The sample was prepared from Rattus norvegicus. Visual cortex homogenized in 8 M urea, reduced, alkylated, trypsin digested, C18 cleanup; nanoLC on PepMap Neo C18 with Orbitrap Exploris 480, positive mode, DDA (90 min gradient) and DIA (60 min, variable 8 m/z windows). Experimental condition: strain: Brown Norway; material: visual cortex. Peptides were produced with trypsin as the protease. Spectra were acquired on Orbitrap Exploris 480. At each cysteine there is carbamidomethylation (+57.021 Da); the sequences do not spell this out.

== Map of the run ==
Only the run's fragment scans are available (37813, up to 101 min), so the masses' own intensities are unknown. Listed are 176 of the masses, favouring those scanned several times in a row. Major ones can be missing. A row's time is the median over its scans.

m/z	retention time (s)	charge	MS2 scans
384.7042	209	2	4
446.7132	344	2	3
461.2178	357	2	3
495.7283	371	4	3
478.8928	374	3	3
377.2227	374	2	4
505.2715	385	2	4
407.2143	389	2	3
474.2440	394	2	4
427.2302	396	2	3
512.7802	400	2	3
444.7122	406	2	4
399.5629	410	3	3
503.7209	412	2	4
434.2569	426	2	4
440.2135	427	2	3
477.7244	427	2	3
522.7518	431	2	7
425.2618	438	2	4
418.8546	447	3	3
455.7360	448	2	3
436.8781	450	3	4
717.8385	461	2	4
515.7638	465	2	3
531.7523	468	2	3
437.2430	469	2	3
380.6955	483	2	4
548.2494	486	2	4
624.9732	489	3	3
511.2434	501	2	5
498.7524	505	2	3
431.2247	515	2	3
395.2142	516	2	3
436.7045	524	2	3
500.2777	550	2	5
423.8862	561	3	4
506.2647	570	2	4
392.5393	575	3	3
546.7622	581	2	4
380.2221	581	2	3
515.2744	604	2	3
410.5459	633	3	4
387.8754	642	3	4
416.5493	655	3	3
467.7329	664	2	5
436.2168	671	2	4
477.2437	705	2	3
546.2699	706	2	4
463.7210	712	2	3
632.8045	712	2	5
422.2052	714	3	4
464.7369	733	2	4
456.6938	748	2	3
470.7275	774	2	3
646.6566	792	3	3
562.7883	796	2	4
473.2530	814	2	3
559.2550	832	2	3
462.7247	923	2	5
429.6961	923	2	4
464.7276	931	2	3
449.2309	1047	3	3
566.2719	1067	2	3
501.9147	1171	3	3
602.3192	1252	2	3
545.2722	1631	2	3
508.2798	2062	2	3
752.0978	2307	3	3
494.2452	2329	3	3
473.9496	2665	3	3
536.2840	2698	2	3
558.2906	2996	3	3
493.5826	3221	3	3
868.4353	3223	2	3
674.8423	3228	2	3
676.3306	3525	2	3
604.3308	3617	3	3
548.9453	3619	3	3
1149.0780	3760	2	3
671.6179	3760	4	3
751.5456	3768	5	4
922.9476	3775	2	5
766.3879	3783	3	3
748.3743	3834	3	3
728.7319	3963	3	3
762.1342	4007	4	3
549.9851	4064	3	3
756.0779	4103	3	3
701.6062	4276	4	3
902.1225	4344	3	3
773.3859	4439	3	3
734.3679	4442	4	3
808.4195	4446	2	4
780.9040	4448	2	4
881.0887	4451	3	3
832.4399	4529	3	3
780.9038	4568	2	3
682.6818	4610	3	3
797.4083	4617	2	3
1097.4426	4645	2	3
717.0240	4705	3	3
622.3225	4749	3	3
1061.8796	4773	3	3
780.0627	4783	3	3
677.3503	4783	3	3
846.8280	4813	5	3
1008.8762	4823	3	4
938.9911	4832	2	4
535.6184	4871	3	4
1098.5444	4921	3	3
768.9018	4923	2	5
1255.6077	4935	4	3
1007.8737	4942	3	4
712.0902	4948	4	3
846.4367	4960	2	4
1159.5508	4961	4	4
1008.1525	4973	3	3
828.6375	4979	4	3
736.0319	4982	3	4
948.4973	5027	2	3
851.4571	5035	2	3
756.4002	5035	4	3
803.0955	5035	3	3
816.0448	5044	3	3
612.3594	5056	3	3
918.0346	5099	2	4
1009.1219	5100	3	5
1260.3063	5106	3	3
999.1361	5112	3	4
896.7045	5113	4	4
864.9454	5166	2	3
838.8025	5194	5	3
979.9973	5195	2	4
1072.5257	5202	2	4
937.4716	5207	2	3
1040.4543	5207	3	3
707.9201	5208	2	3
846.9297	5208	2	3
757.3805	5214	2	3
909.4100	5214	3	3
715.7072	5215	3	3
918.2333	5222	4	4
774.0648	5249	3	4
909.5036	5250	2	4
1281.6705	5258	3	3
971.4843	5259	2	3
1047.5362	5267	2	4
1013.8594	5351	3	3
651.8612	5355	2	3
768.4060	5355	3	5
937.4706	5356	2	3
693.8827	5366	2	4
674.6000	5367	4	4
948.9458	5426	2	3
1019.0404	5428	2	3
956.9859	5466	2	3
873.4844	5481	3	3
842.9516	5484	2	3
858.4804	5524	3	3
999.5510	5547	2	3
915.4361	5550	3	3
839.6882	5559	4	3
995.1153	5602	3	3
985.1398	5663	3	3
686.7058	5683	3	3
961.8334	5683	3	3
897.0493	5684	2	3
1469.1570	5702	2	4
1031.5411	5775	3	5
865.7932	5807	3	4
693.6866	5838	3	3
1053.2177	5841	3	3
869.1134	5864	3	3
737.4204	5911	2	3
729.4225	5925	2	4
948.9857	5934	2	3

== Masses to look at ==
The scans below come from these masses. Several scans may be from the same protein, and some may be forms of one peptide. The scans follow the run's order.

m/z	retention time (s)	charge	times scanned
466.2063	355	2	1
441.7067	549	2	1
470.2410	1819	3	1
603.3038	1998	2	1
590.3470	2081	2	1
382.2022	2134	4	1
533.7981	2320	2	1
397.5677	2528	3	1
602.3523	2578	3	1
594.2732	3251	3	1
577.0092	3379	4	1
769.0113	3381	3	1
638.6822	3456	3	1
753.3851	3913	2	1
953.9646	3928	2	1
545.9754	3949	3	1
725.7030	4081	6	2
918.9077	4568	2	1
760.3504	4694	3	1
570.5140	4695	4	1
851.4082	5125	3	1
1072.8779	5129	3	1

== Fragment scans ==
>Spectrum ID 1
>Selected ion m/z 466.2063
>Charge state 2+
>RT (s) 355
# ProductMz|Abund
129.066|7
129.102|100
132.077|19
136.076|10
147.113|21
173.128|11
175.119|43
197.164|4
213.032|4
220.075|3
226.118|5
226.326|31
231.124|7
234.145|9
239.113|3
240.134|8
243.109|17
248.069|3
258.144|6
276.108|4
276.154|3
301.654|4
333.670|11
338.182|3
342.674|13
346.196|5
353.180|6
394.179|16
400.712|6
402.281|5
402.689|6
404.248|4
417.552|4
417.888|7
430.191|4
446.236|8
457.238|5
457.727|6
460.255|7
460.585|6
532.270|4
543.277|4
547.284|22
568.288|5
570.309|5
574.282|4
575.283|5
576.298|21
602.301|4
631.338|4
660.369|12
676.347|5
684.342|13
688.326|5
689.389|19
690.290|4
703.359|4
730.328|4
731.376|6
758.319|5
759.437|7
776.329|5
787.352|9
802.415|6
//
Top candidate: SCHTGVDR (near certain, 99%)
Peak identities:
y1	175.119
y4	446.236
y5	547.284
y6	684.342
y6²⁺	342.674
b2	248.069
y6-H2O²⁺	333.670
a2	220.075

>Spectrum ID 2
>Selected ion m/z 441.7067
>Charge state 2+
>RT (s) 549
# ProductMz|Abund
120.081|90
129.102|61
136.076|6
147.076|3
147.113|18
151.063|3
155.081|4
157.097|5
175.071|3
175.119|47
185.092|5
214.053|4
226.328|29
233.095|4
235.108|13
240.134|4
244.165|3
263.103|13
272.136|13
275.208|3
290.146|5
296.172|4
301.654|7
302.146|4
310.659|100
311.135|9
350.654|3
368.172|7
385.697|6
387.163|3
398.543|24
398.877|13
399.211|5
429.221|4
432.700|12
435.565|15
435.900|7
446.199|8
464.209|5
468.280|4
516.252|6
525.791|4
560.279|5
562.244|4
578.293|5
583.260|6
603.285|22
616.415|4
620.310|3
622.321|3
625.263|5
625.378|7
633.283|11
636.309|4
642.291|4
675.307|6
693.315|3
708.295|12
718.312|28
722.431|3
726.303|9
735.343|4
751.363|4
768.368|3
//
Top candidate: FDSSRDR (likely, 75%); something else (long shot, 25%)
Peak identities:
y1	175.119
y2	290.146
y5	620.310
y5²⁺	310.659
y6	735.343
y6²⁺	368.172
b2	263.103
b6	708.295
y2-H2O	272.136
y3-NH3	429.221
y4-NH3	516.252
y5-NH3	603.285
y5-H2O²⁺	301.654
y5-NH3²⁺	302.146
y6-NH3	718.312
a2	235.108
prec-H2O²⁺	432.700
int. SS-CO	147.076
int. SS	175.071
int. DSSR	446.199
imm F	120.081

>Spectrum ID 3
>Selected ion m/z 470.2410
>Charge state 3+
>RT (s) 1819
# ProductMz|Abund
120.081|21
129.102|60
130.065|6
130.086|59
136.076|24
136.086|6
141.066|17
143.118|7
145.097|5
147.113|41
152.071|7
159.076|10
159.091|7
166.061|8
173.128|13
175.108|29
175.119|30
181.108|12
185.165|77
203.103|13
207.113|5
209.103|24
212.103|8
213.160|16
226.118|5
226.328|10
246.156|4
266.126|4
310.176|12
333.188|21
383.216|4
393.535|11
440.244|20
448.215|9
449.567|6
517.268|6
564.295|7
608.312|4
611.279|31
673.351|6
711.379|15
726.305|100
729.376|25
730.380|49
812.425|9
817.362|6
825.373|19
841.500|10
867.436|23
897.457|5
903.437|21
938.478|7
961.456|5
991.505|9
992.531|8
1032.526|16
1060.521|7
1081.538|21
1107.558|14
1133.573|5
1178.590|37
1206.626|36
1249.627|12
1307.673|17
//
Top candidate: not identified

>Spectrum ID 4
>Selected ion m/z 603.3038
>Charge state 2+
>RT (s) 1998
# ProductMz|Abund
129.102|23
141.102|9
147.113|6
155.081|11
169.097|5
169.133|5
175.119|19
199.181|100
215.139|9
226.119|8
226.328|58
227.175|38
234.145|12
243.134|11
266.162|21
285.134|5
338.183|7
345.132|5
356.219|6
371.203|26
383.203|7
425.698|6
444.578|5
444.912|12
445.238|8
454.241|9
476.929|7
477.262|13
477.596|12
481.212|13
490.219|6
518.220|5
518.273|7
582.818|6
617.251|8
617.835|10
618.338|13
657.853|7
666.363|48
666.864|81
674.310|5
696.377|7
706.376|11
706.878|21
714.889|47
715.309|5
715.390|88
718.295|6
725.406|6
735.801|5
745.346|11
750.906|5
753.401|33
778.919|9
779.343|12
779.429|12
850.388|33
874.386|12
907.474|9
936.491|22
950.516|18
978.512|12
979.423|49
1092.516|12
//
Top candidate: LLEACTFHKS (near certain, 99%)
Peak identities:
y2	234.145
y3	371.203
y4	518.273
y7	850.388
y7²⁺	425.698
y8	979.423
y8²⁺	490.219
y9	1092.516
b2	227.175
b3	356.219
y8-H2O²⁺	481.212
a2	199.181

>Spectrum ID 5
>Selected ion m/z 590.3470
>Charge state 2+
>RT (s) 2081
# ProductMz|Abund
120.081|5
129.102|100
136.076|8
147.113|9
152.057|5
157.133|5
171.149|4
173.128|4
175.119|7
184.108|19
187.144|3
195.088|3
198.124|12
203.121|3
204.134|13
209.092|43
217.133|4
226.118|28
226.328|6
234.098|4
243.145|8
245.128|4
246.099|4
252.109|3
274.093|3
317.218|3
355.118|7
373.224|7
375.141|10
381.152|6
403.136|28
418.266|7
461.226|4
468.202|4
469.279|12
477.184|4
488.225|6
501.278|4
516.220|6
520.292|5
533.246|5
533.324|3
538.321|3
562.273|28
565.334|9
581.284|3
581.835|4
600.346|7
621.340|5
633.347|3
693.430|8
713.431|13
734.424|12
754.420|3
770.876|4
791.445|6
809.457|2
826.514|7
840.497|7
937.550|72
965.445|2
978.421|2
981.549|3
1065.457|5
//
Top candidate: NKPFKFTLGK (near certain, 99%)
Peak identities:
y1	147.113
y2	204.134
y3	317.218
y4	418.266
y5	565.334
y6	693.430
y7	840.497
y8	937.550
y8²⁺	469.279
y9²⁺	533.324
b2	243.145
y1-H2O	129.102
b2-NH3	226.118
prec-NH3²⁺	581.835
int. KPF	373.224
int. PFKF	520.292
int. PFKFT	621.340
int. PFKFTL	734.424
imm F	120.081

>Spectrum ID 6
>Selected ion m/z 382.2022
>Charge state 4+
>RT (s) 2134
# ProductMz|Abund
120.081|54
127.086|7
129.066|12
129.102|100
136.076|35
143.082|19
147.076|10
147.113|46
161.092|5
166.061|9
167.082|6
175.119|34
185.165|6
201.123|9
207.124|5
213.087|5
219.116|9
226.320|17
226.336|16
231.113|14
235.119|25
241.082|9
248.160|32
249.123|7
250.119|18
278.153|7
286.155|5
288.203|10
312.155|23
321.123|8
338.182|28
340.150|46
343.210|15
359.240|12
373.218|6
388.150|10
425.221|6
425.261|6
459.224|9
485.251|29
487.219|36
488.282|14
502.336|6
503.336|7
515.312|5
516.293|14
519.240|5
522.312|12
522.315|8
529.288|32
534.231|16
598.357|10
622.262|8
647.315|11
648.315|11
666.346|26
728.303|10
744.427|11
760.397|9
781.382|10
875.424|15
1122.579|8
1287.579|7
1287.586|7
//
Top candidate: SSTKDLLFRDDTK (very likely, 90%)
Peak identities:
y1	147.113
y2	248.160
y6	781.382
y9	1122.579
b5	519.240
y1-H2O	129.102
a2	147.076
imm F	120.081

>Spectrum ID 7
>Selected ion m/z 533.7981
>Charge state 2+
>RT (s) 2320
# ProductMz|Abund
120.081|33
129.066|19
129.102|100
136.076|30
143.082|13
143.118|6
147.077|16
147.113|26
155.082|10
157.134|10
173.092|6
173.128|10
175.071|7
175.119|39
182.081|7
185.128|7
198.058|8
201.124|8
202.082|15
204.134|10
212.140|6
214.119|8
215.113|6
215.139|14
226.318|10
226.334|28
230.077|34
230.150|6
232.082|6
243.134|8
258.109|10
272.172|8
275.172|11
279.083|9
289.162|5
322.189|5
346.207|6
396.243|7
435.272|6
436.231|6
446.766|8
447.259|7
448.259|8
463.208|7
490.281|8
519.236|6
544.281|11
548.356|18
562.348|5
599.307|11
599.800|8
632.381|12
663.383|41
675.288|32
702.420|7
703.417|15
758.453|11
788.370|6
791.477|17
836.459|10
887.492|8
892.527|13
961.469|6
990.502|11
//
Compared with scan 6, this peptide measures about 459.20 Da lighter. Shared peaks include scan 6's b5. Moved by the same mass: that scan's y6 to 322.189 (y2 here), y9 to 663.383 (y5 here).
Top candidate: SSTKDLLFR (near certain, 99%)
Peak identities:
y1	175.119
y2	322.189
y3	435.272
y4	548.356
y5	663.383
y6	791.477
y6²⁺	396.243
y7	892.527
y7²⁺	446.766
y8²⁺	490.281
b2	175.071
b5	519.236
b3-H2O	258.109
a2	147.077
imm F	120.081

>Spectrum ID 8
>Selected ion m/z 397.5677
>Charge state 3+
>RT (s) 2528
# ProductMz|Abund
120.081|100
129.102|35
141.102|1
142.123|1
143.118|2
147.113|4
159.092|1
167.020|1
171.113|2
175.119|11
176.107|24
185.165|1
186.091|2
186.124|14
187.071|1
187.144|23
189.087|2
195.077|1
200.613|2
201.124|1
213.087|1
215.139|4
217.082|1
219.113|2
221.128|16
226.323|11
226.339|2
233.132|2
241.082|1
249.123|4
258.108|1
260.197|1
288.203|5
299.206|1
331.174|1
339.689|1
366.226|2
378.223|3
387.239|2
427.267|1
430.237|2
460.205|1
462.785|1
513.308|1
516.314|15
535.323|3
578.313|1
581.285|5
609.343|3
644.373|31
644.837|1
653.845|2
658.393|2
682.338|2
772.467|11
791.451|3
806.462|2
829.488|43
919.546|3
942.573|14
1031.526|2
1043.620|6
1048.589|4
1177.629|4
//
Top candidate: FTLGKQEVIR (near certain, 99%)
Peak identities:
y1	175.119
y2	288.203
y4	516.314
y5	644.373
y6	772.467
y7	829.488
y8	942.573
y9	1043.620
b2	249.123
y6-NH3²⁺	378.223
y8-H2O²⁺	462.785
y9-H2O²⁺	513.308
a2	221.128
int. LG-CO	143.118
int. LG	171.113
int. GK	186.124
int. TL-CO	187.144
int. TL	215.139
int. QE	258.108
int. LGK	299.206
int. LGKQ	427.267
imm F	120.081

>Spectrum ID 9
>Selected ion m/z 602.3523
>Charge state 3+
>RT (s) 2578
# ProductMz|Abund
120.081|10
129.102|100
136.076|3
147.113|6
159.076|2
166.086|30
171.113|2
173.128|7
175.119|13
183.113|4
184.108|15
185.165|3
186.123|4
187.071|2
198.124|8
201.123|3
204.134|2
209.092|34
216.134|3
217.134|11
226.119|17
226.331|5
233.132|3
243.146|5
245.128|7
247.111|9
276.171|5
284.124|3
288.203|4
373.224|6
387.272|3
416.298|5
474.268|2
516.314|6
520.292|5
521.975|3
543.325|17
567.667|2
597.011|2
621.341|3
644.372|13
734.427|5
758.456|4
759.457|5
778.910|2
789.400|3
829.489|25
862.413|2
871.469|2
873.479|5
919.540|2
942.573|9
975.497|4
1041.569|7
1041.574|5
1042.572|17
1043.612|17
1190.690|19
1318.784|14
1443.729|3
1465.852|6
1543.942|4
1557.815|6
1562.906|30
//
Compared with scan 8, this peptide measures about 614.35 Da heavier. The peaks in common include scan 8's y1, y2, y4, y5, y7, y8 and y9.
Top candidate: NKPFKFTLGKQEVIR (near certain, 99%)
Peak identities:
y1	175.119
y2	288.203
y3	387.272
y4	516.314
y5	644.372
y7	829.489
y8	942.573
y9	1043.612
y10	1190.690
y11	1318.784
y12	1465.852
y13	1562.906
b2	243.146
b2-NH3	226.119
int. KPF	373.224
int. PFKF	520.292
int. PFKFT	621.341
int. PFKFTL	734.427
imm F	120.081
Probable second peptide in the scan: VM(+15.99)LGETNPADSKPGTIR, 3+, precursor 601.31. Ions: b2 247.111, y5 543.325, y7 758.456, y8 873.479, y10 1041.569

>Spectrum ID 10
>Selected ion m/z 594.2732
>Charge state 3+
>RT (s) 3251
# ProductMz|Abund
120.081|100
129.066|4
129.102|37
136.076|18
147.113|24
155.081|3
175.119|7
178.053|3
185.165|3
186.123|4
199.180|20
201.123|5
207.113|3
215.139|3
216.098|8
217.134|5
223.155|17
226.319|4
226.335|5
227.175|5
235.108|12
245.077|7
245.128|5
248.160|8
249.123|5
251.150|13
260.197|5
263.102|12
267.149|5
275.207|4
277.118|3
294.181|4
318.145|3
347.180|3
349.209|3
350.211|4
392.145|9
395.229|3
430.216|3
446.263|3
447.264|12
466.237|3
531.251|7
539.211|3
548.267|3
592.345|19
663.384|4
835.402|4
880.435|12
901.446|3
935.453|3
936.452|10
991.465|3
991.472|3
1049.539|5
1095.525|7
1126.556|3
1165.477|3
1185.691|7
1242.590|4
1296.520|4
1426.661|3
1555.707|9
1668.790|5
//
Top candidate: FDEFFSQGCAPGYKK (near certain, 99%)
Peak identities:
y1	147.113
y2	275.207
y5	592.345
y6	663.384
y8	880.435
y10	1095.525
y10²⁺	548.267
y11	1242.590
b2	263.102
b3	392.145
b4	539.211
y1-H2O	129.102
y9-NH3	991.465
a2	235.108
int. PG	155.081
int. SQ	216.098
int. DE	245.077
int. EF-CO	249.123
int. EF	277.118
int. PGY	318.145
imm F	120.081
imm Y	136.076
Probable second peptide in the scan: LLENADDREATYMLK, 3+, precursor 594.63. Ions: b2 227.175, y2 260.197, y9 1126.556, y12 1426.661, y13 1555.707, y14 1668.790

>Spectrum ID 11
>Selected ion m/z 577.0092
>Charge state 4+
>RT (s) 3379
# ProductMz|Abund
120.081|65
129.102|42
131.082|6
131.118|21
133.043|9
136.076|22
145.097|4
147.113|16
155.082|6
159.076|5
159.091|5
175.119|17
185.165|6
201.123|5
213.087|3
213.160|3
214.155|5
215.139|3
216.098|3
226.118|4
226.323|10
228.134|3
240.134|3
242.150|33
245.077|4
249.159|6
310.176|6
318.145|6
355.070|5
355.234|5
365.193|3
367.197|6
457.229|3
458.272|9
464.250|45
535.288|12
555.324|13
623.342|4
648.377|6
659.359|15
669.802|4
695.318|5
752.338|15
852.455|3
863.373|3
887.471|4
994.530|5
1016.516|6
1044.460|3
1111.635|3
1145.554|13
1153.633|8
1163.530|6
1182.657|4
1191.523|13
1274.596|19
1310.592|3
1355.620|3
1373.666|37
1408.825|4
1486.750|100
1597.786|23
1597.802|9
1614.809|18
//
Top candidate: INHCKFDEFFSQGCAPGYK (near certain, 99%)
Peak identities:
y1	147.113
y2	310.176
y3	367.197
y4	464.250
y5	535.288
y6	695.318
y7	752.338
b2	228.134
b3	365.193
b8	1044.460
b9	1191.523
b10²⁺	669.802
y1-H2O	129.102
y8-NH3	863.373
a9	1163.530
int. APG	226.118
int. PGY	318.145
imm F	120.081
imm C(cam)	133.043
imm Y	136.076

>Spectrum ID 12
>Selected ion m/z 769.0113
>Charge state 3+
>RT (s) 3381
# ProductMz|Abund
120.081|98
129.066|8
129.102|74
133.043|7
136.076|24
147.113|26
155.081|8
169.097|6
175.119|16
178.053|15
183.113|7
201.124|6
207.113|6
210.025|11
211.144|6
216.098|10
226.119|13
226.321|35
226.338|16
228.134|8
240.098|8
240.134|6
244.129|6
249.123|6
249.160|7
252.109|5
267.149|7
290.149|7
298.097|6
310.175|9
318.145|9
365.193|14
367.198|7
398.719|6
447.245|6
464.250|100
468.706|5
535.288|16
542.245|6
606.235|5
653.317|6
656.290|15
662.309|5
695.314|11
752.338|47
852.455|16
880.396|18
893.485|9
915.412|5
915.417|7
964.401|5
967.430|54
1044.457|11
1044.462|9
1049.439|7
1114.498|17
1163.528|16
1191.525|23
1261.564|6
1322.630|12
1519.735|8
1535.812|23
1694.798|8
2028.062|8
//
The same neutral mass as scan 11, at another charge and at about the same time. Shared peaks include scan 11's b9, y1, y2, y3, y4, y5, y6 and y7.
Top candidate: INHCKFDEFFSQGCAPGYK (near certain, 99%)
Peak identities:
y1	147.113
y2	310.175
y3	367.198
y4	464.250
y5	535.288
y6	695.314
y7	752.338
y8	880.396
y9	967.430
y10	1114.498
y11	1261.564
b2	228.134
b3	365.193
b5	653.317
b7	915.412
b8	1044.457
b9	1191.525
y1-H2O	129.102
a9	1163.528
int. PG	155.081
int. AP	169.097
int. SQ	216.098
int. APG	226.119
int. NH	252.109
int. HC	298.097
int. PGY	318.145
imm F	120.081
imm C(cam)	133.043
imm Y	136.076

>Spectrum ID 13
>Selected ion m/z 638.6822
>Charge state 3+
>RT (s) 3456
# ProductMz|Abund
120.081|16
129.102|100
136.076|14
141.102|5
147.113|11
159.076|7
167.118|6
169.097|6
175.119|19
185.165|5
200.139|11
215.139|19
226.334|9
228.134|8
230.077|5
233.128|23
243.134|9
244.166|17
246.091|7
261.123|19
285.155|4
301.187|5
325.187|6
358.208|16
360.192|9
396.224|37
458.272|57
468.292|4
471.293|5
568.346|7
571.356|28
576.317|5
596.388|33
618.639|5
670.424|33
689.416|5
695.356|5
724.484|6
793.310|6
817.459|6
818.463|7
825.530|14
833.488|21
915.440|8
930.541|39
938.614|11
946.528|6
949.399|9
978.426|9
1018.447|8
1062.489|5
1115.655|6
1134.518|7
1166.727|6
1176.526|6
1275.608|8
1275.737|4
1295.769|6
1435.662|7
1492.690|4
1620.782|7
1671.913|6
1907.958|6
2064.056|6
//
Top candidate: IEDNFEDIITKPPVRK (near certain, 99%)
Peak identities:
y1	147.113
y5	596.388
y6	724.484
y7	825.530
y8	938.614
y10	1166.727
y11	1295.769
y14	1671.913
b2	243.134
y1-H2O	129.102
a2	215.139
imm F	120.081

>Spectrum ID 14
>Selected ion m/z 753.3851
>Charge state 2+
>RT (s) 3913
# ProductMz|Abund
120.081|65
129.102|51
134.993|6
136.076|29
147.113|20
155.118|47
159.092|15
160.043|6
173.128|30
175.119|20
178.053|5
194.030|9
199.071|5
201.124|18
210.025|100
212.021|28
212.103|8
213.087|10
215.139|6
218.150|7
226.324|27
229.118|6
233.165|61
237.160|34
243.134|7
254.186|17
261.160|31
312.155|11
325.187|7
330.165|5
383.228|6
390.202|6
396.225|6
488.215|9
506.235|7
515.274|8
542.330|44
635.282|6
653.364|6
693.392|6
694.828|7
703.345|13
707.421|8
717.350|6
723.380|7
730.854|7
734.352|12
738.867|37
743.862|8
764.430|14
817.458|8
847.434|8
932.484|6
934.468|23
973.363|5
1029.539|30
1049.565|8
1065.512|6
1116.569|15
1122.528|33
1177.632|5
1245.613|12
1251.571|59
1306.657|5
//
Top candidate: FLESPDFQPNIAK (near certain, 99%)
Peak identities:
y1	147.113
y2	218.150
y5	542.330
y7	817.458
y8	932.484
y9	1029.539
y9²⁺	515.274
y10	1116.569
y11	1245.613
b2	261.160
b3	390.202
y1-H2O	129.102
y2-NH3	201.124
y6-NH3	653.364
a2	233.165
int. LES-H2O	312.155
int. PNI	325.187
int. LES	330.165
int. PNIA	396.225
int. PDFQ	488.215
imm F	120.081

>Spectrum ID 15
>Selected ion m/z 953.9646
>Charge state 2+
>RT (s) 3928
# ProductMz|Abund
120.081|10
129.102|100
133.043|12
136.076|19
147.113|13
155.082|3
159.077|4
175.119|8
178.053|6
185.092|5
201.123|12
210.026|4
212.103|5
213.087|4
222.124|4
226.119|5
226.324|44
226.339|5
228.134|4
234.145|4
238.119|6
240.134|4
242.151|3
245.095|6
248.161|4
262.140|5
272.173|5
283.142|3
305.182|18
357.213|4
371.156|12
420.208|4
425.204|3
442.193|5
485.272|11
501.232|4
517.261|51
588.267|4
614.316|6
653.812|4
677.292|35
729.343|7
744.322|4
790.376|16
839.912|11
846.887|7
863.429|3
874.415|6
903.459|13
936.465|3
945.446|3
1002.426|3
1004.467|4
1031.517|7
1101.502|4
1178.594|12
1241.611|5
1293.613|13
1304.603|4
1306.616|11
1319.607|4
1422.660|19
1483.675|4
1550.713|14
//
Top candidate: DLKQEDFQLLCPDGTK (near certain, 99%)
Peak identities:
y1	147.113
y2	248.161
y3	305.182
y4	420.208
y5	517.261
y6	677.292
y7	790.376
y8	903.459
y9	1031.517
y10	1178.594
y11	1293.613
y12	1422.660
y13	1550.713
y14²⁺	839.912
b3	357.213
b4	485.272
b5	614.316
b6	729.343
b8	1004.467
y1-H2O	129.102
a2	201.123
prec-NH3²⁺	945.446
int. GT	159.077
int. PD-CO	185.092
int. PD	213.087
int. QL	242.151
int. PDGT	371.156
int. KQED	501.232
imm F	120.081
imm C(cam)	133.043

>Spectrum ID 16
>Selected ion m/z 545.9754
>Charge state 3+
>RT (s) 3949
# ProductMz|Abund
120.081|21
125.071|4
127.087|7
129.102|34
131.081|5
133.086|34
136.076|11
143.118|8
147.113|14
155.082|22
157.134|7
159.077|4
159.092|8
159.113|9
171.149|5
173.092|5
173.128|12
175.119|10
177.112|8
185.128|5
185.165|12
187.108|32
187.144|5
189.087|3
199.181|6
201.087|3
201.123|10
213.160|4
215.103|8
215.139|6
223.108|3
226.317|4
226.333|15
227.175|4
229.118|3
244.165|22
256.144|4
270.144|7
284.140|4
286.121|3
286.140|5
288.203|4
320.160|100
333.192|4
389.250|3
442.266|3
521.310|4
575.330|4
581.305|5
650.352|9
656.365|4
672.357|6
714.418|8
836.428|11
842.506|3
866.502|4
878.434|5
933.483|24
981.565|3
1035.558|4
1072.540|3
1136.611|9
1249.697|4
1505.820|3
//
Top candidate: VSTVLTAQKDLFWK (very likely, 90%)
Peak identities:
y1	147.113
y2	333.192
y8	1035.558
y9	1136.611
y10	1249.697
b2	187.108
y1-H2O	129.102
y4-H2O	575.330
b3-H2O	270.144
a2	159.113
imm F	120.081
imm W	159.092

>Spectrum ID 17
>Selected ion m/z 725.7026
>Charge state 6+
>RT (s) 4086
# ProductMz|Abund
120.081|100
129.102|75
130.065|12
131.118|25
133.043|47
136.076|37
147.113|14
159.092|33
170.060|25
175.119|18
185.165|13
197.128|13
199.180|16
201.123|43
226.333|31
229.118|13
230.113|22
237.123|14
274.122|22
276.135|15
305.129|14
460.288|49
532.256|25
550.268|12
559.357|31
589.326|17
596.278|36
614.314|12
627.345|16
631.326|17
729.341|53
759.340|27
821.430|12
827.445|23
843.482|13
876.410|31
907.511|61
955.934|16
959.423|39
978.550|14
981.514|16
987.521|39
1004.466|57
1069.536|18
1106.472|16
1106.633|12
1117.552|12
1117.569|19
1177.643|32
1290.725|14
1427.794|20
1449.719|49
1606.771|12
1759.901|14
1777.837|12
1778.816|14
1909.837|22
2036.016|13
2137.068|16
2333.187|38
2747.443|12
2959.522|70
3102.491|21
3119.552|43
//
Against scan 15, the neutral mass is about 2442.26 Da heavier. Shared peaks include scan 15's b5, b6 and b8. Shifted by that mass: scan 15's y3 to 2747.443 (y25 here), y5 to 2959.522 (y27 here), y6 to 3119.552 (y28 here).
Top candidate: DLKQEDFQLLCPDGTKKPVTEFATCHLAQAPNHVVVSR (near certain, 99%)
Peak identities:
y1	175.119
y4	460.288
y5	559.357
y8	907.511
y9	978.550
y11	1177.643
y11²⁺	589.326
y12	1290.725
y13	1427.794
y16	1759.901
y18	2036.016
y19	2137.068
y21	2333.187
y25	2747.443
y27	2959.522
y28	3119.552
b2	229.118
b5	614.314
b6	729.341
b7	876.410
b8	1004.466
b9	1117.552
a2	201.123
int. PV	197.128
int. LC	274.122
int. FQ	276.135
int. PDGTKK	627.345
imm F	120.081
imm C(cam)	133.043

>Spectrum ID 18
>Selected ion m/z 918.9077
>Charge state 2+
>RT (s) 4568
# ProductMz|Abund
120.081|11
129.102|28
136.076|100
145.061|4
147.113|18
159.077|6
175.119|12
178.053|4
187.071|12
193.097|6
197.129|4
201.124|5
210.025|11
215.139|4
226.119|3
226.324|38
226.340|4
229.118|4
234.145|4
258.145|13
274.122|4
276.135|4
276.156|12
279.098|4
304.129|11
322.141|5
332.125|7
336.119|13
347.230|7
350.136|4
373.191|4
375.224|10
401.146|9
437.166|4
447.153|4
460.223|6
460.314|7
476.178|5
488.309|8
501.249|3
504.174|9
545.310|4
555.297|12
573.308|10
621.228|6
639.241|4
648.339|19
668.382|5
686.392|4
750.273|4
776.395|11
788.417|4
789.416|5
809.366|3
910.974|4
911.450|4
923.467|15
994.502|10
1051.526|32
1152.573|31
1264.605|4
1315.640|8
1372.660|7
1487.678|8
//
Top candidate: EGYN(+0.98)GYTGAFQCLVEK (near certain, 99%)
Peak identities:
y1	147.113
y2	276.156
y3	375.224
y4	488.309
y5	648.339
y6	776.395
y7	923.467
y8	994.502
y9	1051.526
y10	1152.573
y11	1315.640
y12	1372.660
y13	1487.678
b2	187.071
b3	350.136
y1-H2O	129.102
y2-H2O	258.145
b3-H2O	332.125
b4-H2O	447.153
b5-H2O	504.174
a2	159.077
a3	322.141
int. VE-CO	201.124
int. VE	229.118
int. CL	274.122
int. FQ	276.135
int. YN(+0.98)	279.098
int. GYN(+0.98)	336.119
int. CLV	373.191
int. N(+0.98)GYT	437.166
int. QCLV	501.249
imm F	120.081
imm Y	136.076

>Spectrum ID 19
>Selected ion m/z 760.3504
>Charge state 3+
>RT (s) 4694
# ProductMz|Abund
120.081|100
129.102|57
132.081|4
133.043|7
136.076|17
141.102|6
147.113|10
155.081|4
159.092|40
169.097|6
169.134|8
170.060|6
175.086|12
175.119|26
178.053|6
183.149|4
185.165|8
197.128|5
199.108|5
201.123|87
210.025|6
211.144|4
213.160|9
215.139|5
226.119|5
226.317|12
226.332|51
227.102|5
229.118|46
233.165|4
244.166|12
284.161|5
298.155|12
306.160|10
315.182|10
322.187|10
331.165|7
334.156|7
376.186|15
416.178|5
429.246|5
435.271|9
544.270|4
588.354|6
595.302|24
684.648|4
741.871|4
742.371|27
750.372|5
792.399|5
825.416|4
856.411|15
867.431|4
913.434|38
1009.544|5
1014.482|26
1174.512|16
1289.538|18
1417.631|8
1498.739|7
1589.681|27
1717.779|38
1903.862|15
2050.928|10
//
Top candidate: DLFWKGDKDCTGNFCLFR (near certain, 99%)
Peak identities:
y1	175.119
y2	322.187
y3	435.271
y4	595.302
y4²⁺	298.155
y5	742.371
y6	856.411
y7	913.434
y8	1014.482
y9	1174.512
y10	1289.538
y11	1417.631
y13	1589.681
y14	1717.779
y15	1903.862
y16	2050.928
b2	229.118
b3	376.186
a2	201.123
int. FW-CO	306.160
int. WK	315.182
int. FW	334.156
int. GDKD	416.178
int. KGDK	429.246
imm F	120.081
imm C(cam)	133.043
imm W	159.092

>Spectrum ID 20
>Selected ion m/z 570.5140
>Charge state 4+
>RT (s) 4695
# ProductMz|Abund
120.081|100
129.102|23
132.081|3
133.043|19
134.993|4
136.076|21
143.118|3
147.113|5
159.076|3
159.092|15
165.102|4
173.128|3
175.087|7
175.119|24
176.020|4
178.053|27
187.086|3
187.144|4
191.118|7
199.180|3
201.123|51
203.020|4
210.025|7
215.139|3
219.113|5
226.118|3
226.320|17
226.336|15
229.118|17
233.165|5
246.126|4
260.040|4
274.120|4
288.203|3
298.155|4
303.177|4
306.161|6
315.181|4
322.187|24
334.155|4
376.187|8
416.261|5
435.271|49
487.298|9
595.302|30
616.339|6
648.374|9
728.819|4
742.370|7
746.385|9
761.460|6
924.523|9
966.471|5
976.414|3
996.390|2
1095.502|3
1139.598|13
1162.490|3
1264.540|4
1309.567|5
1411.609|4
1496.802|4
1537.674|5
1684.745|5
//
The same neutral mass as scan 19, at another charge and at about the same time. Recurring here: that scan's b2, b3, y1, y2, y3, y4, y4²⁺ and y5.
Top candidate: DLFWKGDKDCTGNFCLFR (very likely, 90%)
Peak identities:
y1	175.119
y2	322.187
y3	435.271
y4	595.302
y4²⁺	298.155
y5	742.370
b2	229.118
b3	376.187
b13	1537.674
b14	1684.745
a2	201.123
int. TG	159.076
int. CL-CO	246.126
int. CL	274.120
int. FW-CO	306.161
int. WK	315.181
int. FW	334.155
imm F	120.081
imm C(cam)	133.043
imm W	159.092

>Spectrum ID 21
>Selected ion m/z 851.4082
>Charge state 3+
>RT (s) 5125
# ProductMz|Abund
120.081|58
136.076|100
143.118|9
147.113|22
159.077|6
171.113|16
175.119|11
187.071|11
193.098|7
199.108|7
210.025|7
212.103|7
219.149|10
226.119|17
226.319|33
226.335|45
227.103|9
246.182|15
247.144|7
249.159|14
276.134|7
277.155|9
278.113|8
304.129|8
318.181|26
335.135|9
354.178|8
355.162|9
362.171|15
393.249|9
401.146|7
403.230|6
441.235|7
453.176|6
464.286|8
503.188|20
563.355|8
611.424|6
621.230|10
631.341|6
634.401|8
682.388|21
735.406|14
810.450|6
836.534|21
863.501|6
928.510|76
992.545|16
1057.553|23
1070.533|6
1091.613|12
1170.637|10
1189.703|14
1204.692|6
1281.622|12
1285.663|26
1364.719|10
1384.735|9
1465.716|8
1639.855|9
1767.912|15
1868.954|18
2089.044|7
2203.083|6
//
Compared with scan 18, this peptide measures about 715.40 Da heavier. Recurring here: scan 18's b2 and y1. Moved by the same mass: scan 18's y13 to 2203.083 (y20 here).
Top candidate: EGYNGYTGAFQCLVEKGDVAFVK (near certain, 99%)
Peak identities:
y1	147.113
y2	246.182
y3	393.249
y4	464.286
y5	563.355
y7	735.406
y8	863.501
y9	992.545
y10	1091.613
y11	1204.692
y12	1364.719
y14	1639.855
y16	1767.912
y17	1868.954
y19	2089.044
y20	2203.083
b2	187.071
b5-H2O	503.188
a2	159.077
int. GAF	276.134
int. GYN	335.135
imm F	120.081
imm Y	136.076
Probable second peptide in the scan: AVFVDLEPTVIDEVR, 2+, precursor 851.46. Ions: b2 171.113, y1 175.119, b3 318.181, y3 403.230, y5 631.341, y8 928.510, y9 1057.553, y10 1170.637, y11 1285.663, y12 1384.735

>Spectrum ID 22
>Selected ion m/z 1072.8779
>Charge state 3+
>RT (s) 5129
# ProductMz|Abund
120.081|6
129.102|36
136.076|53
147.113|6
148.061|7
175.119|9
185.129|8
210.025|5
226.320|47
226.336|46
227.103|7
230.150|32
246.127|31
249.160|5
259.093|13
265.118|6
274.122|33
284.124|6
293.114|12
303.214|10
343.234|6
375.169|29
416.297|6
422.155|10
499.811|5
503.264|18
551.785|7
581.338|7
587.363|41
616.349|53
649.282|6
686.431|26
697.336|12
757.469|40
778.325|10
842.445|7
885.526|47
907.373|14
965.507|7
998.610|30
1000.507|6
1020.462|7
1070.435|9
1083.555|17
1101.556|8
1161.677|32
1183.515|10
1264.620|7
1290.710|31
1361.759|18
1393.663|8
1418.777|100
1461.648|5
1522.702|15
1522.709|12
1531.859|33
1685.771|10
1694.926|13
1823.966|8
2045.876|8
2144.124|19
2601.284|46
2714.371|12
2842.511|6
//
Top candidate: CLTKLPEGTTYEEYLGAEYLQAVGNIRK (near certain, 99%)
Peak identities:
y1	147.113
y2	303.214
y3	416.297
y5	587.363
y6	686.431
y7	757.469
y8	885.526
y9	998.610
y9²⁺	499.811
y10	1161.677
y10²⁺	581.338
y11	1290.710
y12	1361.759
y13	1418.777
y14	1531.859
y15	1694.926
y16	1823.966
y23	2601.284
y24	2714.371
b2	274.122
b3	375.169
b4	503.264
b5	616.349
b7	842.445
b9	1000.507
b10	1101.556
b11	1264.620
b12	1393.663
b12²⁺	697.336
b13	1522.709
b14	1685.771
y1-H2O	129.102
b10-H2O	1083.555
a2	246.127
int. PE	227.103
int. TK	230.150
int. EE	259.093
int. TY	265.118
int. PEG	284.124
int. YE	293.114
int. LTK	343.234
int. YEE	422.155
int. PEGTTY	649.282
imm Y	136.076

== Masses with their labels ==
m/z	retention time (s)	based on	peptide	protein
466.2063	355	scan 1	SCHTGVDR	Tf
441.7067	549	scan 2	FDSSRDR (uncertain)	Fkbp1a (or a close relative), if the peptide is right
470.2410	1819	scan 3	unknown	-
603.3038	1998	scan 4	LLEACTFHKS	Tf
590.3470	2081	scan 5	NKPFKFTLGK	Fkbp1a
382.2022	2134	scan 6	SSTKDLLFRDDTK	Tf
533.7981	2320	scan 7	SSTKDLLFR	Tf
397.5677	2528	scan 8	FTLGKQEVIR	Fkbp1a
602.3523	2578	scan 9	NKPFKFTLGKQEVIR	Fkbp1a
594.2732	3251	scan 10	FDEFFSQGCAPGYKK	Tf
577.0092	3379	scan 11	INHCKFDEFFSQGCAPGYK	Tf
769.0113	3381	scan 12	INHCKFDEFFSQGCAPGYK	Tf
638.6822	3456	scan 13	IEDNFEDIITKPPVRK	Dync1li1
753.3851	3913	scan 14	FLESPDFQPNIAK	Ppp2r5c
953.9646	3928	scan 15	DLKQEDFQLLCPDGTK	Tf
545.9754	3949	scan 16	VSTVLTAQKDLFWK	Tf
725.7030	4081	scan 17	DLKQEDFQLLCPDGTKKPVTEFATCHLAQAPNHVVVSR	Tf
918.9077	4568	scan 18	EGYN(+0.98)GYTGAFQCLVEK	Tf
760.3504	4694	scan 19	DLFWKGDKDCTGNFCLFR	Tf
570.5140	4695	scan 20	DLFWKGDKDCTGNFCLFR	Tf
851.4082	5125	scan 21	EGYNGYTGAFQCLVEKGDVAFVK	Tf
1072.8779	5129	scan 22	CLTKLPEGTTYEEYLGAEYLQAVGNIRK	Tf

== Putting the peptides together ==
- Scans 1, 4, 6, 7, 10, 11, 12, 15, 16, 17, 18, 19, 20, 21 and 22: 13 peptides of Serotransferrin (Tf, P12346). These scans cover residues 470-477, 492-511, 531-553, 572-609, 616-683 and 689-698 of its 698 residues.
- Scans 5, 8 and 9: 3 peptides of Peptidyl-prolyl cis-trans isomerase FKBP1A (Fkbp1a, Q62658). These scans cover residues 44-58 of its 108 residues. Scan 2 may belong here too.